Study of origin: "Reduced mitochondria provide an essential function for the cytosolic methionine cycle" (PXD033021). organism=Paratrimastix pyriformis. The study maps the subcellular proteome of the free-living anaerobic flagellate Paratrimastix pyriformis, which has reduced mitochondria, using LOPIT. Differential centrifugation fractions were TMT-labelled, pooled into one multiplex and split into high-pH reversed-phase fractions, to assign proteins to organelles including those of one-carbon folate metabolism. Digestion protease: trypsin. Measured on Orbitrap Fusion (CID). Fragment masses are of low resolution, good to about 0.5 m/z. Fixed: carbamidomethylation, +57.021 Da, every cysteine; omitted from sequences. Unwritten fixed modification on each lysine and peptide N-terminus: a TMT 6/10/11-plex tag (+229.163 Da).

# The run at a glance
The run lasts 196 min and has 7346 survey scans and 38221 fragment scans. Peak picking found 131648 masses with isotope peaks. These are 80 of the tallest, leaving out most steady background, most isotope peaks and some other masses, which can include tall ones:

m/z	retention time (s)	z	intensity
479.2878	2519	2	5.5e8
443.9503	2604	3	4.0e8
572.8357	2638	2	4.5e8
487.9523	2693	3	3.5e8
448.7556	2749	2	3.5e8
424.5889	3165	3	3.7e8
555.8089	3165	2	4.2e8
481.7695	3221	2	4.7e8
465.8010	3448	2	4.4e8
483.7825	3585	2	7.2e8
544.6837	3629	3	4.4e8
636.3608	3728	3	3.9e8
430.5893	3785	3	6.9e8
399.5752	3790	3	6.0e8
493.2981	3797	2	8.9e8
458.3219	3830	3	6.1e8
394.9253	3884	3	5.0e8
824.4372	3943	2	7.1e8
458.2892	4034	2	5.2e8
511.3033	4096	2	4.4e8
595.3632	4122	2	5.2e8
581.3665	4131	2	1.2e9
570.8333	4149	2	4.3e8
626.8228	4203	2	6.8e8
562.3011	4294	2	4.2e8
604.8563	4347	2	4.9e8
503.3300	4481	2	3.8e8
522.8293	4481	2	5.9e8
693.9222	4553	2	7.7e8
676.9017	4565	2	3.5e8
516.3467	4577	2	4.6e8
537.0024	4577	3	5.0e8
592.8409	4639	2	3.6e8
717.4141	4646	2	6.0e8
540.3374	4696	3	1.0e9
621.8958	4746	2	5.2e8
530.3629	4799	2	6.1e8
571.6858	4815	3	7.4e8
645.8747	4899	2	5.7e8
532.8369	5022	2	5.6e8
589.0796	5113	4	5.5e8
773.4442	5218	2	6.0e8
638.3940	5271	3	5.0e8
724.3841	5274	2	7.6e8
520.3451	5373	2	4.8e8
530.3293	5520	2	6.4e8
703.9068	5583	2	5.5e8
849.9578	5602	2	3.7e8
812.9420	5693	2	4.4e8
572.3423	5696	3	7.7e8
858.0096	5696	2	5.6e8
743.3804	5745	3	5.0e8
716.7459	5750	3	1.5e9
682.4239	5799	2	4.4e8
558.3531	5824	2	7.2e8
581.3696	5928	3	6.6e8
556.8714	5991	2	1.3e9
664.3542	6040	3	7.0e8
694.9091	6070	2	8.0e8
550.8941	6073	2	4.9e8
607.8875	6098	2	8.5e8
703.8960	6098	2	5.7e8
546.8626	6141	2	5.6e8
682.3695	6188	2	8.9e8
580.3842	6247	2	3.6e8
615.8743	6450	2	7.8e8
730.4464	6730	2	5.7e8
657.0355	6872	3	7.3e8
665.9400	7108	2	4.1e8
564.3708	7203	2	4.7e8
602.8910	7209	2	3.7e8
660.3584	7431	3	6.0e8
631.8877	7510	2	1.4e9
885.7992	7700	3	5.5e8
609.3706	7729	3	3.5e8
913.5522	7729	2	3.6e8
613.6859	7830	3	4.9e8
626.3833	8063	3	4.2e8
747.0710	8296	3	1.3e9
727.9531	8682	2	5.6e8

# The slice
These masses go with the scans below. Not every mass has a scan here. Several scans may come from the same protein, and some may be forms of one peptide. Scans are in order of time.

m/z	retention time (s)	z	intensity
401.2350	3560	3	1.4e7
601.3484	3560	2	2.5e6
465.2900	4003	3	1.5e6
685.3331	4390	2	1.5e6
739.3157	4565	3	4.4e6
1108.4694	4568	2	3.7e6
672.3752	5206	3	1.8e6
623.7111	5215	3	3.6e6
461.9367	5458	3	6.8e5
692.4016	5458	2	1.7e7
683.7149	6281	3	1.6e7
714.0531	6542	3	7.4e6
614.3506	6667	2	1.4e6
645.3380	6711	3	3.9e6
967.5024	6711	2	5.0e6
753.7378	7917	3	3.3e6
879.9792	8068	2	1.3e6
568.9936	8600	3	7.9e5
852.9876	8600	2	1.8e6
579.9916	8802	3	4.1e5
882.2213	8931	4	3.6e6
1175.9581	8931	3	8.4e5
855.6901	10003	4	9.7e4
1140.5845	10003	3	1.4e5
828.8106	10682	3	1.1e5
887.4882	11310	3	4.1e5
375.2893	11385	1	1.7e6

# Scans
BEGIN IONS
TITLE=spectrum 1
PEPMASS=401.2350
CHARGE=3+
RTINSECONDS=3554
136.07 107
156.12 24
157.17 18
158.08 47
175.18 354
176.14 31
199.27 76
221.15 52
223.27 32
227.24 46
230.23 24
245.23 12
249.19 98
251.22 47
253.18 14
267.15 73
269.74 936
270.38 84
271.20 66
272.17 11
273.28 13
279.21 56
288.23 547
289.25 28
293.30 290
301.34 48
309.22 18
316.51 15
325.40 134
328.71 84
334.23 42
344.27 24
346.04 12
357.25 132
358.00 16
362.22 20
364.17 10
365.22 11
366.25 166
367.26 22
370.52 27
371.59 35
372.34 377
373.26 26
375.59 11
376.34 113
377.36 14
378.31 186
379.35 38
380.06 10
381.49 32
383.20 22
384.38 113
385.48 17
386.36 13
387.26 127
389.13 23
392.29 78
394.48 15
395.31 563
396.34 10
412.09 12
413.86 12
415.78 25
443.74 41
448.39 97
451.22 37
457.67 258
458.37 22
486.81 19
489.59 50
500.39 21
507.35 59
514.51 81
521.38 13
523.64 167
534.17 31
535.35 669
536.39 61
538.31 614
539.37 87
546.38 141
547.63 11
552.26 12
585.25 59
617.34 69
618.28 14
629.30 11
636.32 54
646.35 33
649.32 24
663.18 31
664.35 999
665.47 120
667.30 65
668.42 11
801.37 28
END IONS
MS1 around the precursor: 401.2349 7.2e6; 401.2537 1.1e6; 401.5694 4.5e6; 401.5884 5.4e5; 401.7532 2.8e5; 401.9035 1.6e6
Leading candidate: AAYEHLIR
ID confidence: very strong, 99%
Explained peaks:
y1 +R	175.18
y2 +I	288.23
y4 +HL	538.31
y4²⁺	269.74
y5²⁺ +E	334.23
y6²⁺ +Y	415.78
b2 +AA	372.34
b3 +Y	535.35
b4 +E	664.35
b5 +H	801.37
b6²⁺ +L	457.67
b7²⁺ +I	514.51
y1-NH3	158.08
y3-NH3	384.38
y5-H2O²⁺	325.40
b4-H2O	646.35
a2	344.27
a3	507.35
precursor-H2O³⁺	395.31
imm. Y	136.07
b2 iso1	373.26
y3-NH3 iso1	385.48
b3 iso1	536.39
y4 iso1	539.37
b4 iso1	665.47

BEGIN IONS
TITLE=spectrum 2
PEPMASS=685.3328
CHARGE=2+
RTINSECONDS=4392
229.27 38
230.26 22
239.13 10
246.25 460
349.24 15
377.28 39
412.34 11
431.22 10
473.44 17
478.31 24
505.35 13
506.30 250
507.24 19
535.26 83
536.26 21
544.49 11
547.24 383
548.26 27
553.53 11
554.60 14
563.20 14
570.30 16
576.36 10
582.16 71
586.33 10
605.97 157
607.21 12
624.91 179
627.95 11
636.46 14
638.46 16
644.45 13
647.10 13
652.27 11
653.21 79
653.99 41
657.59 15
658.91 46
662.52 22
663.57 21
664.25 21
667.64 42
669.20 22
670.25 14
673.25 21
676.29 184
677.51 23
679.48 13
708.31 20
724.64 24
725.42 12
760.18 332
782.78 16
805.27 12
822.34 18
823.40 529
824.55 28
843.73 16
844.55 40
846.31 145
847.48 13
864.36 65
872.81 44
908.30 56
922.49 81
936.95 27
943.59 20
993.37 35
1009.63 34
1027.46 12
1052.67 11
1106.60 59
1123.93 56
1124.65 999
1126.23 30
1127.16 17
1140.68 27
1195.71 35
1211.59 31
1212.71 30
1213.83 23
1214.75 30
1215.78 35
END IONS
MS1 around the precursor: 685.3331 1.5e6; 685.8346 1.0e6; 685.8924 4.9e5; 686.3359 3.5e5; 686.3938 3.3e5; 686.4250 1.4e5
Leading candidate: no peptide assigned

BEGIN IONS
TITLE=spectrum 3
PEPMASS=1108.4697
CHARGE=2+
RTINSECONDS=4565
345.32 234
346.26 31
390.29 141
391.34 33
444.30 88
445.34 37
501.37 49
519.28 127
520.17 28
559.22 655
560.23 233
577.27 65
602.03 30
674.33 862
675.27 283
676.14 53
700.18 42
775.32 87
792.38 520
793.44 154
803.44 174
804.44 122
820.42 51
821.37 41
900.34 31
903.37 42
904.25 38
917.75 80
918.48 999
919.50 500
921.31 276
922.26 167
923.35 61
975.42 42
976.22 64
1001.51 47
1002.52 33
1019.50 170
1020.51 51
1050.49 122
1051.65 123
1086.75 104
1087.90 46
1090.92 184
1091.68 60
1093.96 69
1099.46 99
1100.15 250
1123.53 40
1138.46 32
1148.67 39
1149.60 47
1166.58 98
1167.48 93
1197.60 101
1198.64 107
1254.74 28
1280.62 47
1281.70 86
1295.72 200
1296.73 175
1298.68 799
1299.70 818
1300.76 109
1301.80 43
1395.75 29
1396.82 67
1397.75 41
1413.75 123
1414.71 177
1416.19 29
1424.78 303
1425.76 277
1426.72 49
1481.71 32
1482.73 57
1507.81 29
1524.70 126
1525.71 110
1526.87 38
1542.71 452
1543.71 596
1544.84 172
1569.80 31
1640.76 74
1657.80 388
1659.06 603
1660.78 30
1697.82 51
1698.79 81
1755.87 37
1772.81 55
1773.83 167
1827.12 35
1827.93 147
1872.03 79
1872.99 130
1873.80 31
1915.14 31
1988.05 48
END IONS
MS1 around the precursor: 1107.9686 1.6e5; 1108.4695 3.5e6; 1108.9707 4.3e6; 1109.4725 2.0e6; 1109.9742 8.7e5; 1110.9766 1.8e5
Leading candidate: DVDDEDTFEEGSEESAGR
ID confidence: very strong, 99%
Explained peaks:
y4	390.29
y5 +E	519.28
y8 +GSE	792.38
y9 +E	921.31
y10 +E	1050.49
y11 +F	1197.60
y12 +T	1298.68
y13 +D	1413.75
y14 +E	1542.71
y15 +D	1657.80
y16 +D	1772.81
b1 +D	345.32
b2 +V	444.30
b3 +D	559.22
b4 +D	674.33
b5 +E	803.44
b6 +D	918.48
b7 +T	1019.50
b8 +F	1166.58
b9 +E	1295.72
b10 +E	1424.78
b11 +G	1481.71
b13 +SE	1697.82
y5-H2O	501.37
y9-H2O	903.37
y12-H2O	1280.62
y12-NH3	1281.70
y13-H2O	1395.75
y14-H2O	1524.70
y15-NH3	1640.76
y16-NH3	1755.87
b6-H2O	900.34
b7-H2O	1001.51
b8-H2O	1148.67
a8	1138.46
y8-NH3 or a5	775.32
precursor-H2O²⁺	1099.46
y4 iso1	391.34
y5 iso1	520.17
b3 iso1	560.23
b4 iso1	675.27
y8 iso1	793.44
b6 iso1	919.50
y9 iso1	922.26
b7-H2O iso1	1002.52
b7 iso1	1020.51
b9 iso1	1296.73
y12 iso1	1299.70
b10 iso1	1425.76
y14-H2O iso1	1525.71

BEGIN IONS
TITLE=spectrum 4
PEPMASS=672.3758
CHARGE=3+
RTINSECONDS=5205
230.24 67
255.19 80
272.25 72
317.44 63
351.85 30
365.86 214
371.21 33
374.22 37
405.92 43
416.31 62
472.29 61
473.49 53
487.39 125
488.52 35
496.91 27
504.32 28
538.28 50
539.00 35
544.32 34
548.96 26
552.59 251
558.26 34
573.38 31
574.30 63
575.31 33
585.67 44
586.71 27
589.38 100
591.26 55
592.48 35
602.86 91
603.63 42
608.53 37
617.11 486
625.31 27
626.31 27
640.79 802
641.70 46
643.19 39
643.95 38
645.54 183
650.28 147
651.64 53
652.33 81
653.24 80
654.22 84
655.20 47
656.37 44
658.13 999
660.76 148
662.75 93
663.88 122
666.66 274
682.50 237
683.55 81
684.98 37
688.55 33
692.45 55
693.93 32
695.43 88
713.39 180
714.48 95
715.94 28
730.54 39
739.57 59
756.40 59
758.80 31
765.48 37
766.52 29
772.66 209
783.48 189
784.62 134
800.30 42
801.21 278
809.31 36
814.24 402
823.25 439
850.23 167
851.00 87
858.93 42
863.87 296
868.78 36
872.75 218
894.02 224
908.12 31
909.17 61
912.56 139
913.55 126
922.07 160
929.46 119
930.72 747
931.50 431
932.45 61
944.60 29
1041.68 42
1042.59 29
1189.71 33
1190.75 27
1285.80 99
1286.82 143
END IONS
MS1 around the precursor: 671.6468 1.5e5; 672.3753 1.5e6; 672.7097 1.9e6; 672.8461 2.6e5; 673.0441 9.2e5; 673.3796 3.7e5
Leading candidate: SVASRPFEETPLTVPR
ID confidence: very strong, 99%
Explained peaks:
y2 +PR	272.25
y3 +V	371.21
y4 +T	472.29
y6 +PL	682.50
y7 +T	783.48
y8 +E	912.56
y9 +E	1041.68
y11 +PF	1285.80
y15²⁺	850.23
b2 +SV	416.31
b3 +A	487.39
b4 +S	574.30
b5 +R	730.54
b5²⁺	365.86
b8²⁺ +PFE	552.59
b9²⁺ +E	617.11
b11²⁺ +TP	715.94
b12²⁺ +L	772.66
b13²⁺ +T	823.25
b14²⁺ +V	872.75
y2-NH3	255.19
b13-H2O²⁺	814.24
precursor-H2O³⁺	666.66
b3 iso1	488.52
y6 iso1	683.55
y9 iso1	1042.59

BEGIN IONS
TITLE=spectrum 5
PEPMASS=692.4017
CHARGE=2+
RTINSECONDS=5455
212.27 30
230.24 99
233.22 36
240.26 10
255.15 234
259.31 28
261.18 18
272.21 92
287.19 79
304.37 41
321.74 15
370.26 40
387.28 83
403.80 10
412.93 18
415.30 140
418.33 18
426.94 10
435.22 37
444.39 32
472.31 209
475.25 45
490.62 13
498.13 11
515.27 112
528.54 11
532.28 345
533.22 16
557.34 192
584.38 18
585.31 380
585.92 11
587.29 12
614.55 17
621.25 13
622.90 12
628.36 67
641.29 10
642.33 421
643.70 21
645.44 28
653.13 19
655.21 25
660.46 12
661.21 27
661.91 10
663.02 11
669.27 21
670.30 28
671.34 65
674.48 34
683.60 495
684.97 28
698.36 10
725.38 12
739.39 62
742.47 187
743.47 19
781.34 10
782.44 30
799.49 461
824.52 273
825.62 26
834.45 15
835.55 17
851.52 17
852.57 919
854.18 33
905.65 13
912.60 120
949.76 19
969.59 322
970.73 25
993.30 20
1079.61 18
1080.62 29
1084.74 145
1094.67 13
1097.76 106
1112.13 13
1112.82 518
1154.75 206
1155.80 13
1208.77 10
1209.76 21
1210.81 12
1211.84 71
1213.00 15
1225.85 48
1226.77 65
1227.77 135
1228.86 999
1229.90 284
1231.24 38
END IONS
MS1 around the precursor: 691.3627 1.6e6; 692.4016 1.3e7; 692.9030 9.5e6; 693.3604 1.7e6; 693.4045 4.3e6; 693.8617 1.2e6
Leading candidate: GQGLGPLPYPR
ID confidence: very strong, 99%
Explained peaks:
y2 +PR	272.21
y3 +Y	435.22
y4 +P	532.28
y5 +L	645.44
y6 +P	742.47
y7 +G	799.49
y8 +L	912.60
y9 +G	969.59
y10 +Q	1097.76
b1 +G	287.19
b2 +Q	415.30
b3 +G	472.31
b4 +L	585.31
b5 +G	642.33
b6 +P	739.39
b7 +L	852.57
b9 +PY	1112.82
b10 +P	1209.76
y2-NH3	255.15
y4-NH3	515.27
y5-NH3	628.36
y7-NH3	782.44
y10-NH3	1080.62
a1	259.31
a2	387.28
a3	444.39
a4	557.34
a7	824.52
a9	1084.74
precursor-H2O²⁺	683.60
y4 iso1	533.22
y6 iso1	743.47
y9 iso1	970.73
b10 iso1	1210.81

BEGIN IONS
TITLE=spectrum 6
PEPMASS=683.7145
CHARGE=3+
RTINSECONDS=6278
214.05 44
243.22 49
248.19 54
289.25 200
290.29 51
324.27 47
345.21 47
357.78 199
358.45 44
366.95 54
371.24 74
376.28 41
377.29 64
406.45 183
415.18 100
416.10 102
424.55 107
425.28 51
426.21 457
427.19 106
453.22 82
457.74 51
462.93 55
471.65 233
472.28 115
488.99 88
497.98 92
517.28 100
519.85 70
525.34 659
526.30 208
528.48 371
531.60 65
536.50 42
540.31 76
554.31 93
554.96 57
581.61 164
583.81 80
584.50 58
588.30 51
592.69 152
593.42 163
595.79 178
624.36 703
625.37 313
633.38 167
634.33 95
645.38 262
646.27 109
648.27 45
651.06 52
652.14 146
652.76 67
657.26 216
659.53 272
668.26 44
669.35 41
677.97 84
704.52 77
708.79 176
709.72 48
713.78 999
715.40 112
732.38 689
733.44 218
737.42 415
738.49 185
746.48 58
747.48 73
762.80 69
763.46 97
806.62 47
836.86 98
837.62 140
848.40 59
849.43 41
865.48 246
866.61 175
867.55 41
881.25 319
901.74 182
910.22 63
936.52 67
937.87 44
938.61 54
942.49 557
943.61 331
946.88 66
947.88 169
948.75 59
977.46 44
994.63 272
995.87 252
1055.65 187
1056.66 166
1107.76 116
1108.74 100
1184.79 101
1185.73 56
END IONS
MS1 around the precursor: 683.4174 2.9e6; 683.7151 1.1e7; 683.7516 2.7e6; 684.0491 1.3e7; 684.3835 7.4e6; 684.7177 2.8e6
Leading candidate: DATQSPILEQLVVHGGR
ID confidence: very strong, 99%
Explained peaks:
y3 +GGR	289.25
y4 +H	426.21
y5 +V	525.34
y6 +V	624.36
y7 +L	737.42
y8 +Q	865.48
y9 +E	994.63
y9²⁺	497.98
y10 +L	1107.76
y10²⁺	554.31
y12²⁺ +PI	659.53
b1 +D	345.21
b2 +A	416.10
b3 +T	517.28
b4 +Q	645.38
b5 +S	732.38
b7 +PI	942.49
b8 +L	1055.65
b8²⁺	528.48
b11²⁺ +EQL	713.78
b14²⁺ +VVH	881.25
b5-NH3	715.40
b9-H2O²⁺	583.81
precursor-H2O³⁺	677.97
y4 iso1	427.19
y5 iso1	526.30
y6 iso1	625.37
b4 iso1	646.27
b5 iso1	733.44
y7 iso1	738.49
y8 iso1	866.61
b7 iso1	943.61
y10 iso1	1108.74

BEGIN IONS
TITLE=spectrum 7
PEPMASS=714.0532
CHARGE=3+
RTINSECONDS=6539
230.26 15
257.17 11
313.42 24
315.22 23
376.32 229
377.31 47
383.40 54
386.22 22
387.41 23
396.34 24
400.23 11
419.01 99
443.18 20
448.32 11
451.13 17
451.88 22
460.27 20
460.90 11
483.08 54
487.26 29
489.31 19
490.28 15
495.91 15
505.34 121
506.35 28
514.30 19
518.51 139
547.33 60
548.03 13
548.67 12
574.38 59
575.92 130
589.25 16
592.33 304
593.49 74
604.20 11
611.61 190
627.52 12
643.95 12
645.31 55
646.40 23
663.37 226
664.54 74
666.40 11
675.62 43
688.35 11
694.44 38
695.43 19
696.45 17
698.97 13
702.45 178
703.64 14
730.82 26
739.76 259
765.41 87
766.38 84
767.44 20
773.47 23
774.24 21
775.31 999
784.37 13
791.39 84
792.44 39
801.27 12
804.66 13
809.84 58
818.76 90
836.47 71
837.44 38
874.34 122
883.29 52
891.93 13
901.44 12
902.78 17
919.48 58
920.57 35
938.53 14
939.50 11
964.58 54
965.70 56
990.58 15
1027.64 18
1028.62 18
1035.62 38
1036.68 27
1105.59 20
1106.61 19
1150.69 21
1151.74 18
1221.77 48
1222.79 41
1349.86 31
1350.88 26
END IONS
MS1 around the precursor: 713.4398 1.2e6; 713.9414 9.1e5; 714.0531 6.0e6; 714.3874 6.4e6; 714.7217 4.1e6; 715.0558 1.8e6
Leading candidate: FAVFAAQADAQQASEK
ID confidence: very strong, 99%
Explained peaks:
y1 +K	376.32
y2 +E	505.34
y3 +S	592.33
y4 +A	663.37
y5 +Q	791.39
y5²⁺	396.34
y6 +Q	919.48
y6²⁺	460.27
y8 +DA	1105.59
b3 +FAV	547.33
b4 +F	694.44
b5 +A	765.41
b6 +A	836.47
b6²⁺	419.01
b7 +Q	964.58
b8 +A	1035.62
b8²⁺	518.51
b9 +D	1150.69
b9²⁺	575.92
b10 +A	1221.77
b10²⁺	611.61
b12²⁺ +QQ	739.76
b13²⁺ +A	775.31
b14²⁺ +S	818.76
y2-H2O	487.26
y3-H2O	574.38
y4-H2O	645.31
y5-H2O	773.47
y2 iso1	506.35
y3 iso1	593.49
y4 iso1	664.54
b4 iso1	695.43
y5 iso1	792.44
b6 iso1	837.44
y6 iso1	920.57
b8 iso1	1036.68
b9 iso1	1151.74
b10 iso1	1222.79

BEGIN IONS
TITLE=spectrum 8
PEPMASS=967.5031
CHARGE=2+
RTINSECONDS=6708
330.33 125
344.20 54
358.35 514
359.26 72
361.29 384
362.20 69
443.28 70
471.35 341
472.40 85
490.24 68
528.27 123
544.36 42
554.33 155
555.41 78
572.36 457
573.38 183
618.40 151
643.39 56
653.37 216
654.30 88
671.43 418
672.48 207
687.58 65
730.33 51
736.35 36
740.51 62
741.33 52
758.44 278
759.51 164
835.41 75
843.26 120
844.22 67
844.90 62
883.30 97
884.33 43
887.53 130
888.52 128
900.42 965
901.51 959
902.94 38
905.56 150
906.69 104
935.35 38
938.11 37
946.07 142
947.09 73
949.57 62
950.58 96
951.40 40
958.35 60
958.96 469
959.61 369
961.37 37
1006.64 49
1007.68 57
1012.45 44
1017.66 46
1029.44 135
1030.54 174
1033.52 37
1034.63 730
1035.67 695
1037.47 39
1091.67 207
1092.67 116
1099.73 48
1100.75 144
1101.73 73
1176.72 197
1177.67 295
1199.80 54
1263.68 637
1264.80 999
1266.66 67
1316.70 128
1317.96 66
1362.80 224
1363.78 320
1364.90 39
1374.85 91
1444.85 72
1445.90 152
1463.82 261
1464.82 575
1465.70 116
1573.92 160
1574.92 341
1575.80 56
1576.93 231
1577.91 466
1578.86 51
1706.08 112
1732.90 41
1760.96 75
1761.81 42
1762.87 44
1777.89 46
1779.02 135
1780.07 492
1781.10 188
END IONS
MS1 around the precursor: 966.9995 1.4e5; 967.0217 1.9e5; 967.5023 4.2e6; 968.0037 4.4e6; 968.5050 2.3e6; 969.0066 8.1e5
Leading candidate: QLTVSFEGPQGAEWR
ID confidence: very strong, 99%
Explained peaks:
y2 +WR	361.29
y3 +E	490.24
y5 +GA	618.40
y7 +PQ	843.26
y8 +G	900.42
y9 +E	1029.44
y10 +F	1176.72
y11 +S	1263.68
y12 +V	1362.80
y13 +T	1463.82
y14 +L	1576.93
b1 +Q	358.35
b2 +L	471.35
b3 +T	572.36
b4 +V	671.43
b5 +S	758.44
b6 +F	905.56
b7 +E	1034.63
b8 +G	1091.67
b10 +PQ	1316.70
b12 +GA	1444.85
b13 +E	1573.92
y2-NH3	344.20
y9-NH3	1012.45
b3-H2O	554.33
b4-H2O	653.37
b5-H2O	740.51
b6-H2O	887.53
b7-NH3	1017.66
a1	330.33
a2	443.28
a4	643.39
a7	1006.64
precursor-H2O²⁺	958.96
b1 iso1	359.26
y2 iso1	362.20
b2 iso1	472.40
b3 iso1	573.38
b4-H2O iso1	654.30
b4 iso1	672.48
b5 iso1	759.51
y7 iso1	844.22
b6 iso1	906.69
b8 iso1	1092.67

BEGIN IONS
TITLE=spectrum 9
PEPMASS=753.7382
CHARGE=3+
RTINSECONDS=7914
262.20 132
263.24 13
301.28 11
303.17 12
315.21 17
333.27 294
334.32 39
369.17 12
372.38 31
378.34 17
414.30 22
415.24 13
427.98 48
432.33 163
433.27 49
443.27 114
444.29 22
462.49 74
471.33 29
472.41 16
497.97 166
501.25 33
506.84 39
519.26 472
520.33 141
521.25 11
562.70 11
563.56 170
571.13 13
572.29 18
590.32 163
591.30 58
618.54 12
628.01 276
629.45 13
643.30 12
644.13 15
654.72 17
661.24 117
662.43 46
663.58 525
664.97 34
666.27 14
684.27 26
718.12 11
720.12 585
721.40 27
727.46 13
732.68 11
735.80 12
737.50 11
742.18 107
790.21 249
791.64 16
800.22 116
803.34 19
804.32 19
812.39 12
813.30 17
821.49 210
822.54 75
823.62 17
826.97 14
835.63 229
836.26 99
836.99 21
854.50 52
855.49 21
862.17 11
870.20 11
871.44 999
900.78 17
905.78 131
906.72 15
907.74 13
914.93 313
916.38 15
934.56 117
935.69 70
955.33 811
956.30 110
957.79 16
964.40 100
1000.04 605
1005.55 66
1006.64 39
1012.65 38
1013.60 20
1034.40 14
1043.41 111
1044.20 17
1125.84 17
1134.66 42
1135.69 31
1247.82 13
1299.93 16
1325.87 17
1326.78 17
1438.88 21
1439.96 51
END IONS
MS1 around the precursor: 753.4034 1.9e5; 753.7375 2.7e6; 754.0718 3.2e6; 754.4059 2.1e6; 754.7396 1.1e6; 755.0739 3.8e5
Leading candidate: AAAPGSAVSALEAICAASVASR
ID confidence: very strong, 99%
Explained peaks:
y2 +SR	262.20
y3 +A	333.27
y4 +V	432.33
y5 +S	519.26
y6 +A	590.32
y8 +CA	821.49
y9 +I	934.56
y10 +A	1005.55
y11 +E	1134.66
b2 +AA	372.38
b3 +A	443.27
b8	854.50
b9²⁺ +S	471.33
b10 +A	1012.65
b10²⁺	506.84
b11²⁺ +L	563.56
b12²⁺ +E	628.01
b13²⁺ +A	663.58
b14 +I	1438.88
b14²⁺	720.12
b15²⁺ +C	800.22
b16²⁺ +A	835.63
b17²⁺ +A	871.44
b18²⁺ +S	914.93
b19²⁺ +V	964.40
b21²⁺ +AS	1043.41
y4-H2O	414.30
y5-H2O	501.25
b18-H2O²⁺	905.78
b19-H2O²⁺	955.33
y4 iso1	433.27
b3 iso1	444.29
y5 iso1	520.33
y6 iso1	591.30
y8 iso1	822.54
b8 iso1	855.49
y9 iso1	935.69
y10 iso1	1006.64
b10 iso1	1013.60
y11 iso1	1135.69

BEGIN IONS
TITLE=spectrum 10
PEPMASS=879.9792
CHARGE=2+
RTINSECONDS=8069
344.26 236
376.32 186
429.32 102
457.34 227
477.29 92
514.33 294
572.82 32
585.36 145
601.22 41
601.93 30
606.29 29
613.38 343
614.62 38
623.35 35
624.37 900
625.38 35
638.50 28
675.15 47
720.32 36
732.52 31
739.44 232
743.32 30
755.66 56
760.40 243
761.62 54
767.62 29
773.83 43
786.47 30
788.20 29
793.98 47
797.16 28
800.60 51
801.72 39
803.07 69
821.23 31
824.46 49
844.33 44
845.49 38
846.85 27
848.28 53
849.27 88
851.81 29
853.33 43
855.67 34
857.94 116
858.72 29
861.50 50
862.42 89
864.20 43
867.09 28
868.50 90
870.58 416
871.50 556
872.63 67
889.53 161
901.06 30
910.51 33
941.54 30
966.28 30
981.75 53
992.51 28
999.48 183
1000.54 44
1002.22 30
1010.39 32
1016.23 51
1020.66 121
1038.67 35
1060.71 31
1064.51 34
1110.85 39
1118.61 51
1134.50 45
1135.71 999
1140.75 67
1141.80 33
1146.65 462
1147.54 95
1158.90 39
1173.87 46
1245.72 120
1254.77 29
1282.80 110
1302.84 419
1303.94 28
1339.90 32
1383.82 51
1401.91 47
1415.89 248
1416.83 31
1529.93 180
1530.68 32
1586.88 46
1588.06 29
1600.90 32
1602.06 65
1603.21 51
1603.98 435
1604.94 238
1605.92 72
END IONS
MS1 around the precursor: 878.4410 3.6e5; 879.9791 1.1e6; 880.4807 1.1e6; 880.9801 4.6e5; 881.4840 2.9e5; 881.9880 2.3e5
Leading candidate: NLGVFEMDFTK
ID confidence: very strong, 99%
Explained peaks:
y1 +K	376.32
y2 +T	477.29
y3 +F	624.37
y4 +D	739.44
y5 +M	870.58
y6 +E	999.48
y7 +F	1146.65
y8 +V	1245.72
y9 +G	1302.84
y10 +L	1415.89
b1 +N	344.26
b2 +L	457.34
b3 +G	514.33
b4 +V	613.38
b5 +F	760.40
b6 +E	889.53
b7 +M	1020.66
b8 +D	1135.71
b9 +F	1282.80
b10 +T	1383.82
b8-NH3	1118.61
a2	429.32
a4	585.36
y3 iso1	625.38
y6 iso1	1000.54
y7 iso1	1147.54
y9 iso1	1303.94
y10 iso1	1416.83

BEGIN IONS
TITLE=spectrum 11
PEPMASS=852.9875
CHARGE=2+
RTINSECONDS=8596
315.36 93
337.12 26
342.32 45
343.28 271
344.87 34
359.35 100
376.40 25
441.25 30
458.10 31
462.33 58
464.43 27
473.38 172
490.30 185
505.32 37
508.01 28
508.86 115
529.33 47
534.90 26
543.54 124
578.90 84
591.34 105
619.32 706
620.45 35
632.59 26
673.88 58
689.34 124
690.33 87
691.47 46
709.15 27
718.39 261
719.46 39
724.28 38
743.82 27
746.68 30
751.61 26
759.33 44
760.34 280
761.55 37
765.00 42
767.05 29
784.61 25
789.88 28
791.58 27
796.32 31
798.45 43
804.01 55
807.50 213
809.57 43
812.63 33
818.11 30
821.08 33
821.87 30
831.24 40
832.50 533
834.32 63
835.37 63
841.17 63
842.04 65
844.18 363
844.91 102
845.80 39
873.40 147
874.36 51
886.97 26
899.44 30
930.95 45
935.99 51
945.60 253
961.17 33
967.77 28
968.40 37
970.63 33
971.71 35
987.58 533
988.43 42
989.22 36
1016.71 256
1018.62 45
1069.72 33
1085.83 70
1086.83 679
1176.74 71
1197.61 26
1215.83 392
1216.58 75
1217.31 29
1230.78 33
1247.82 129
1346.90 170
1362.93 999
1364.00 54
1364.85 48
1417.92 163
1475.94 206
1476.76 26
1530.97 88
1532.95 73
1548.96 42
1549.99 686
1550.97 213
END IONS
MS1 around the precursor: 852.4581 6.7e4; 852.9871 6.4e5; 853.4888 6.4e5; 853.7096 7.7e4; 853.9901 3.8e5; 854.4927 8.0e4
Leading candidate: LFEVNLACAVALR
ID confidence: very strong, 99%
Explained peaks:
y3 +ALR	359.35
y5 +AV	529.33
y6 +C	689.34
y7 +A	760.34
y8 +L	873.40
y9 +N	987.58
y10 +V	1086.83
y11 +E	1215.83
y12 +F	1362.93
b1 +L	343.28
b2 +F	490.30
b3 +E	619.32
b4 +V	718.39
b5 +N	832.50
b6 +L	945.60
b7 +A	1016.71
b8 +C	1176.74
b9 +A	1247.82
b10 +V	1346.90
b11 +A	1417.92
b12 +L	1530.97
y3-NH3	342.32
y4-NH3	441.25
y9-NH3	970.63
y10-NH3	1069.72
y11-H2O	1197.61
b9-NH3	1230.78
a1	315.36
a2	462.33
a3	591.34
precursor-H2O²⁺	844.18
precursor-NH3²⁺	844.91
b3 iso1	620.45
b4 iso1	719.46
y8 iso1	874.36
y9 iso1	988.43
y12 iso1	1364.00

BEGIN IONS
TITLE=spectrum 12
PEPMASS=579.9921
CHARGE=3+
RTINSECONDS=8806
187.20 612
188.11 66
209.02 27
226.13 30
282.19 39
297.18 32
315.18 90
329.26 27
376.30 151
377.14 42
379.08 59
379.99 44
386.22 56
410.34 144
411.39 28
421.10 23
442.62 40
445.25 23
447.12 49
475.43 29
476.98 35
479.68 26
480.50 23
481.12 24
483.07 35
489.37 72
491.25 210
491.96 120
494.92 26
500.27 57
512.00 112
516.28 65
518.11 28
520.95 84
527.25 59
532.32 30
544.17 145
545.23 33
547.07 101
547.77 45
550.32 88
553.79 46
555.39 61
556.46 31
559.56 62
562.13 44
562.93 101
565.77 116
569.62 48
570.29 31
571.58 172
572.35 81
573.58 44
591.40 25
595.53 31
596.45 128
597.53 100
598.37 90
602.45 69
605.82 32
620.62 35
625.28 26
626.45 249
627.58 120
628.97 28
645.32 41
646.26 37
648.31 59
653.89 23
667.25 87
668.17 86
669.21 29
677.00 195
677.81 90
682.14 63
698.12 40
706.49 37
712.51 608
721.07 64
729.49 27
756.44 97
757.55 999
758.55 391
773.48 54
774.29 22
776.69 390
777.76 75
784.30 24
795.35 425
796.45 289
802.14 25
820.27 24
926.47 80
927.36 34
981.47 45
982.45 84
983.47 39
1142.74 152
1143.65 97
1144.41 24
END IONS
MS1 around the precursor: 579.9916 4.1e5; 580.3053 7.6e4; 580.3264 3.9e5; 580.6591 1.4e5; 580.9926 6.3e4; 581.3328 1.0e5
Leading candidate: VILAMPQCPLAQPA
ID confidence: very strong, 99%
Explained peaks:
y2 +PA	187.20
y3 +Q	315.18
y4 +A	386.22
y6 +PL	596.45
y7 +C	756.44
y9 +PQ	981.47
b1 +V	329.26
b3 +IL	555.39
b4 +A	626.45
b5 +M	757.55
b7²⁺ +PQ	491.96
b8 +C	1142.74
b10²⁺ +PL	677.00
b11²⁺ +A	712.51
b12²⁺ +Q	776.69
y3-H2O	297.18
b8-H2O²⁺	562.93
b4 iso1	627.58
b5 iso1	758.55
b8 iso1	1143.65

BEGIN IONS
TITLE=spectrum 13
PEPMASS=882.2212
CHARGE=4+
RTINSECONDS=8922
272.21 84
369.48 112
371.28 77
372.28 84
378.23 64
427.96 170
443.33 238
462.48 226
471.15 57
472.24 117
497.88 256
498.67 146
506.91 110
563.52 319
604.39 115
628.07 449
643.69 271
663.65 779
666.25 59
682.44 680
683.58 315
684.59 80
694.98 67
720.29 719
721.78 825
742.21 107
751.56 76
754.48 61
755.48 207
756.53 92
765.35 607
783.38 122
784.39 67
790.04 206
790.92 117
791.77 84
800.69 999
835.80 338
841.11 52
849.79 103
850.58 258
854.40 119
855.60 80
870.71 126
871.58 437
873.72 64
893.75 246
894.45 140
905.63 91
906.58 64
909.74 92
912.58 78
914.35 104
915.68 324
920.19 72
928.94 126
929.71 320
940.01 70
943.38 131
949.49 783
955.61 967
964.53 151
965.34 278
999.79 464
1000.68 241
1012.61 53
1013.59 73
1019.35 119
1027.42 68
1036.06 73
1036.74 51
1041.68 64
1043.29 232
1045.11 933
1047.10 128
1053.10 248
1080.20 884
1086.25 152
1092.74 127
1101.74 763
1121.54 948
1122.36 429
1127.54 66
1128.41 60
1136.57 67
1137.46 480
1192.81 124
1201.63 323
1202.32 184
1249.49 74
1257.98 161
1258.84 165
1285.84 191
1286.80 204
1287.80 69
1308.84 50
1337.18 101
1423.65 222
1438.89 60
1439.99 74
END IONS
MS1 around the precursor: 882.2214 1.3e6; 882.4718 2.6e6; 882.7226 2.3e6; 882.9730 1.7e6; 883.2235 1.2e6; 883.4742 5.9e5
Compared with scan 9, the neutral mass is about 1266.66 Da heavier. Recurring here: scan 9's b2, b3, b8, b10, b14, b16²⁺ and b21²⁺.
Leading candidate: AAAPGSAVSALEAICAASVASRPFEETPLTVPR
ID confidence: very strong, 99%
Explained peaks:
y2 +PR	272.21
y3 +V	371.28
y4 +T	472.24
y6 +PL	682.44
y7 +T	783.38
y8 +E	912.58
y9 +E	1041.68
y11 +PF	1285.84
y14²⁺ +ASR	800.69
y16²⁺ +SV	893.75
y17²⁺ +A	928.94
y21²⁺	1136.57
y23²⁺ +LE	1257.98
y25²⁺ +SA	1337.18
b2 +AA	372.28
b3 +A	443.33
b7	755.48
b8 +V	854.40
b10 +SA	1012.61
b14	1438.89
b16²⁺ +CA	835.80
b18²⁺ +AS	914.35
b20²⁺ +VA	999.79
b21²⁺ +S	1043.29
b22²⁺ +R	1121.54
y8-H2O	894.45
y17-H2O²⁺	920.19
y21-H2O²⁺	1127.54
b6-H2O	666.25
b18-H2O²⁺	905.63
y18³⁺ or y11²⁺	643.69
y6 iso1	683.58
b7 iso1	756.53
y7 iso1	784.39

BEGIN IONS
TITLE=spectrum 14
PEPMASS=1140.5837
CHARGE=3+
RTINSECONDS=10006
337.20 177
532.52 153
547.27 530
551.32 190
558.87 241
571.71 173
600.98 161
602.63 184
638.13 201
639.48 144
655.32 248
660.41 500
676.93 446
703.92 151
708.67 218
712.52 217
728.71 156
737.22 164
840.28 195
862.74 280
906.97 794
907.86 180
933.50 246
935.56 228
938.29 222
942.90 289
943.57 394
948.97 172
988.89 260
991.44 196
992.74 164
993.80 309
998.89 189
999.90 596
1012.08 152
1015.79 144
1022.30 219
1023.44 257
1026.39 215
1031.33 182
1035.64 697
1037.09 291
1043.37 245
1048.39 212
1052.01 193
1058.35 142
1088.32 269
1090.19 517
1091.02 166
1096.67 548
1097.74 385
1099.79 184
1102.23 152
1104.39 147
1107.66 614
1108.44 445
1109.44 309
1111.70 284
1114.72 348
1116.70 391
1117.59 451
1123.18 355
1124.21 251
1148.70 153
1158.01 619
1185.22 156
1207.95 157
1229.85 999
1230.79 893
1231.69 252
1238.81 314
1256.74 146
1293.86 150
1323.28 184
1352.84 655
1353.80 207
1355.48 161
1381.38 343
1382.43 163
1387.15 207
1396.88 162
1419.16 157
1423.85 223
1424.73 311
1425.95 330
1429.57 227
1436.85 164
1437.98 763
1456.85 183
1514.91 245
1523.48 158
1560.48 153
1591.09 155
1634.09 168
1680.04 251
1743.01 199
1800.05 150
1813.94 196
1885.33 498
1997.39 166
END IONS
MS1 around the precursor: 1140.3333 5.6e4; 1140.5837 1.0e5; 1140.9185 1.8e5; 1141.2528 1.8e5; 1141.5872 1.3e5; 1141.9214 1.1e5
Leading candidate: GFGFVSYELPESAQAAIANMN(+0.98)GFQIGNK
ID confidence: strong, 90%
Explained peaks:
y3 +GNK	547.27
y4 +I	660.41
y6 +FQ	935.56
y7 +G	992.74
y8 +N(+0.98)	1107.66
y9 +M	1238.81
y10 +N	1352.84
y10²⁺	676.93
y11 +A	1423.85
y11²⁺	712.52
y14²⁺ +AAI	840.28
b8	1116.70
b9 +L	1229.85
b15²⁺	906.97
b16²⁺ +A	942.90
b14-H2O²⁺	862.74
b9 iso1	1230.79
y10 iso1	1353.80

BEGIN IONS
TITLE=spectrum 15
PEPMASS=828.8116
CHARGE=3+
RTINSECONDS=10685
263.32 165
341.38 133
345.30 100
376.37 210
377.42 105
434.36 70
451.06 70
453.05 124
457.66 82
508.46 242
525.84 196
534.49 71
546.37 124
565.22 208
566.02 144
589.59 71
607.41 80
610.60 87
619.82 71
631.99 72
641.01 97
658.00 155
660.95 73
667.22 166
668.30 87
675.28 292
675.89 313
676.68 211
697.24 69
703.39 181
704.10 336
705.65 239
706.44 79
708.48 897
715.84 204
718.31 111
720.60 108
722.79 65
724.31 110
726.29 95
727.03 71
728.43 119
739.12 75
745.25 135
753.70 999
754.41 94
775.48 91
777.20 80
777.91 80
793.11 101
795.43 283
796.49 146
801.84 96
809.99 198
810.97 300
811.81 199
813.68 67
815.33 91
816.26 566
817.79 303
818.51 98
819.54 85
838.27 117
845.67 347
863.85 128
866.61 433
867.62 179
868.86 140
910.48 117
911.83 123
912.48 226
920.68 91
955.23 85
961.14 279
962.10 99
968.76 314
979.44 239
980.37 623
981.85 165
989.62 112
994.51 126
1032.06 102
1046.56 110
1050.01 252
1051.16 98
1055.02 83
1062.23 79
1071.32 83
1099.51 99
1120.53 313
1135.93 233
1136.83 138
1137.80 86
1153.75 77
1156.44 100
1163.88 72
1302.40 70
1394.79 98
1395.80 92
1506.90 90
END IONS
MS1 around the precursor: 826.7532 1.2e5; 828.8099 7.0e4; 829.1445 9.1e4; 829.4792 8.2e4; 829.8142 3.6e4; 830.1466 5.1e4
Leading candidate: ALGLPALAINWGVLAETGYVAR
ID confidence: strong, 90%
Explained peaks:
y3 +VAR	345.30
y4 +Y	508.46
y7 +ETG	795.43
y8 +A	866.61
b9	1050.01
b10 +N	1163.88
b11²⁺ +W	675.89
b12²⁺ +G	704.10
b13²⁺ +V	753.70
b15²⁺ +LA	845.67
b16²⁺ +E	910.48
b20²⁺	1120.53
b18-H2O²⁺	980.37
y11 or a10	1135.93
y7 iso1	796.49
y8 iso1	867.62
b9 iso1	1051.16

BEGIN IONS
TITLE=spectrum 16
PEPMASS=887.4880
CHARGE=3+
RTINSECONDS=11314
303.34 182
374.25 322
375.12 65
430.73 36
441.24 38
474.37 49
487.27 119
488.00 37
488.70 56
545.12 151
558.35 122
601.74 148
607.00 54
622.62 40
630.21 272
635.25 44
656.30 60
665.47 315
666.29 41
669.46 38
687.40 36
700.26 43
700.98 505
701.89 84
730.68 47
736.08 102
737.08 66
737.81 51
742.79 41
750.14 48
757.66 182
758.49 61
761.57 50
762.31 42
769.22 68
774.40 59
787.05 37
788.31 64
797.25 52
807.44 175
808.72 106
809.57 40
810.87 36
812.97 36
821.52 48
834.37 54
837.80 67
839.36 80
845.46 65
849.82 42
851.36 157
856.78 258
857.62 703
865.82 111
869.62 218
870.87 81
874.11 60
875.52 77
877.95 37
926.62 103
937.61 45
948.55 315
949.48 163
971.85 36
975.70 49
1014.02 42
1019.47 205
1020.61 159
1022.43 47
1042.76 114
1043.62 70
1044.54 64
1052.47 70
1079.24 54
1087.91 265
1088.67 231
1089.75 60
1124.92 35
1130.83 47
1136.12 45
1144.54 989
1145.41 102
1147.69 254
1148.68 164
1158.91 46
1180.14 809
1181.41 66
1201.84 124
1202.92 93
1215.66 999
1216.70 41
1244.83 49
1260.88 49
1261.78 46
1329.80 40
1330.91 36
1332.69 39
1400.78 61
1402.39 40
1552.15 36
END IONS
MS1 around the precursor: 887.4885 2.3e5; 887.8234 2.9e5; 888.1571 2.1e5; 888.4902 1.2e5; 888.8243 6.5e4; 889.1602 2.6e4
Leading candidate: LMYVAPALIGAALQACTEALAAGR
ID confidence: very strong, 99%
Explained peaks:
y3 +AGR	303.34
y4 +A	374.25
y5 +L	487.27
y6 +A	558.35
y7 +E	687.40
y9 +CT	948.55
y10 +A	1019.47
y11 +Q	1147.69
y12 +L	1260.88
y16²⁺	787.05
b2 +LM	474.37
b5 +YVA	807.44
b7 +PA	975.70
b8²⁺ +L	545.12
b9 +I	1201.84
b11 +GA	1329.80
b11²⁺	665.47
b12 +A	1400.78
b12²⁺	700.98
b13²⁺ +L	757.66
b14²⁺ +Q	821.52
b19²⁺	1087.91
b20²⁺ +L	1144.54
b21²⁺ +A	1180.14
b22²⁺ +A	1215.66
y7-H2O	669.46
y4 iso1	375.12
y9 iso1	949.48
y10 iso1	1020.61
y11 iso1	1148.68
b9 iso1	1202.92
y12 iso1	1261.78
b11 iso1	1330.91

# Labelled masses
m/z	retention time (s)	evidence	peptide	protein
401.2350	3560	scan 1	AAYEHLIR	Highly reducing polyketide synthase sdnO (A0ABQ8UFG9)
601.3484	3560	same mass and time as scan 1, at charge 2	AAYEHLIR	Highly reducing polyketide synthase sdnO (A0ABQ8UFG9)
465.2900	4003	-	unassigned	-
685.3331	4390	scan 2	unassigned	-
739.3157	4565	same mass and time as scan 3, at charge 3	DVDDEDTFEEGSEESAGR	Highly reducing polyketide synthase sdnO (A0ABQ8UFG9)
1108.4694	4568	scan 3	DVDDEDTFEEGSEESAGR	Highly reducing polyketide synthase sdnO (A0ABQ8UFG9)
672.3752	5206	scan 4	SVASRPFEETPLTVPR	Highly reducing polyketide synthase sdnO (A0ABQ8UFG9)
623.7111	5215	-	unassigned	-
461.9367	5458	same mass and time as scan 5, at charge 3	GQGLGPLPYPR	Highly reducing polyketide synthase sdnO (A0ABQ8UFG9)
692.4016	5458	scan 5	GQGLGPLPYPR	Highly reducing polyketide synthase sdnO (A0ABQ8UFG9)
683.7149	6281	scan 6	DATQSPILEQLVVHGGR	Highly reducing polyketide synthase sdnO (A0ABQ8UFG9)
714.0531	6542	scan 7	FAVFAAQADAQQASEK	Highly reducing polyketide synthase sdnO (A0ABQ8UFG9)
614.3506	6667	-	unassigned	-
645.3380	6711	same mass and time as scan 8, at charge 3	QLTVSFEGPQGAEWR	Highly reducing polyketide synthase sdnO (A0ABQ8UFG9)
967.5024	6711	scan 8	QLTVSFEGPQGAEWR	Highly reducing polyketide synthase sdnO (A0ABQ8UFG9)
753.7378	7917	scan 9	AAAPGSAVSALEAICAASVASR	Highly reducing polyketide synthase sdnO (A0ABQ8UFG9)
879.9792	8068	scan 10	NLGVFEMDFTK	Highly reducing polyketide synthase sdnO (A0ABQ8UFG9)
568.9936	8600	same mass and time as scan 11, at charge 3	LFEVNLACAVALR	Highly reducing polyketide synthase sdnO (A0ABQ8UFG9)
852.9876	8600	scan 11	LFEVNLACAVALR	Highly reducing polyketide synthase sdnO (A0ABQ8UFG9)
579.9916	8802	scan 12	VILAMPQCPLAQPA	Highly reducing polyketide synthase sdnO (A0ABQ8UFG9)
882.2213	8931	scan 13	AAAPGSAVSALEAICAASVASRPFEETPLTVPR	Highly reducing polyketide synthase sdnO (A0ABQ8UFG9)
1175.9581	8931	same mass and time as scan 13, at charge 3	AAAPGSAVSALEAICAASVASRPFEETPLTVPR	Highly reducing polyketide synthase sdnO (A0ABQ8UFG9)
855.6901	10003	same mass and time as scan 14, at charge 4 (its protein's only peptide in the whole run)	GFGFVSYELPESAQAAIANMN(+0.98)GFQIGNK	RNA-binding protein BRN1 (A0ABQ8UYZ0) (rests on one peptide)
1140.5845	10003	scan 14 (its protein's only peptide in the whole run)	GFGFVSYELPESAQAAIANMN(+0.98)GFQIGNK	RNA-binding protein BRN1 (A0ABQ8UYZ0) (rests on one peptide)
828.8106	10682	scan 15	ALGLPALAINWGVLAETGYVAR	Highly reducing polyketide synthase sdnO (A0ABQ8UFG9)
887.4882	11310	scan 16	LMYVAPALIGAALQACTEALAAGR	Highly reducing polyketide synthase sdnO (A0ABQ8UFG9)
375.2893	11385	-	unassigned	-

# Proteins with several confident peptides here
- Scans 1, 3, 4, 5, 6, 7, 8, 9, 10, 11, 12, 13, 15 and 16: 14 peptides of Highly reducing polyketide synthase sdnO (PAPYR_8743, A0ABQ8UFG9). These scans cover residues 2355-2378, 2408-2421, 2441-2451, 2690-2711, 2762-2779, 2798-2808, 2822-2837, 3050-3064, 3121-3128, 3269-3301 and 3370-3399 of its 3497 residues.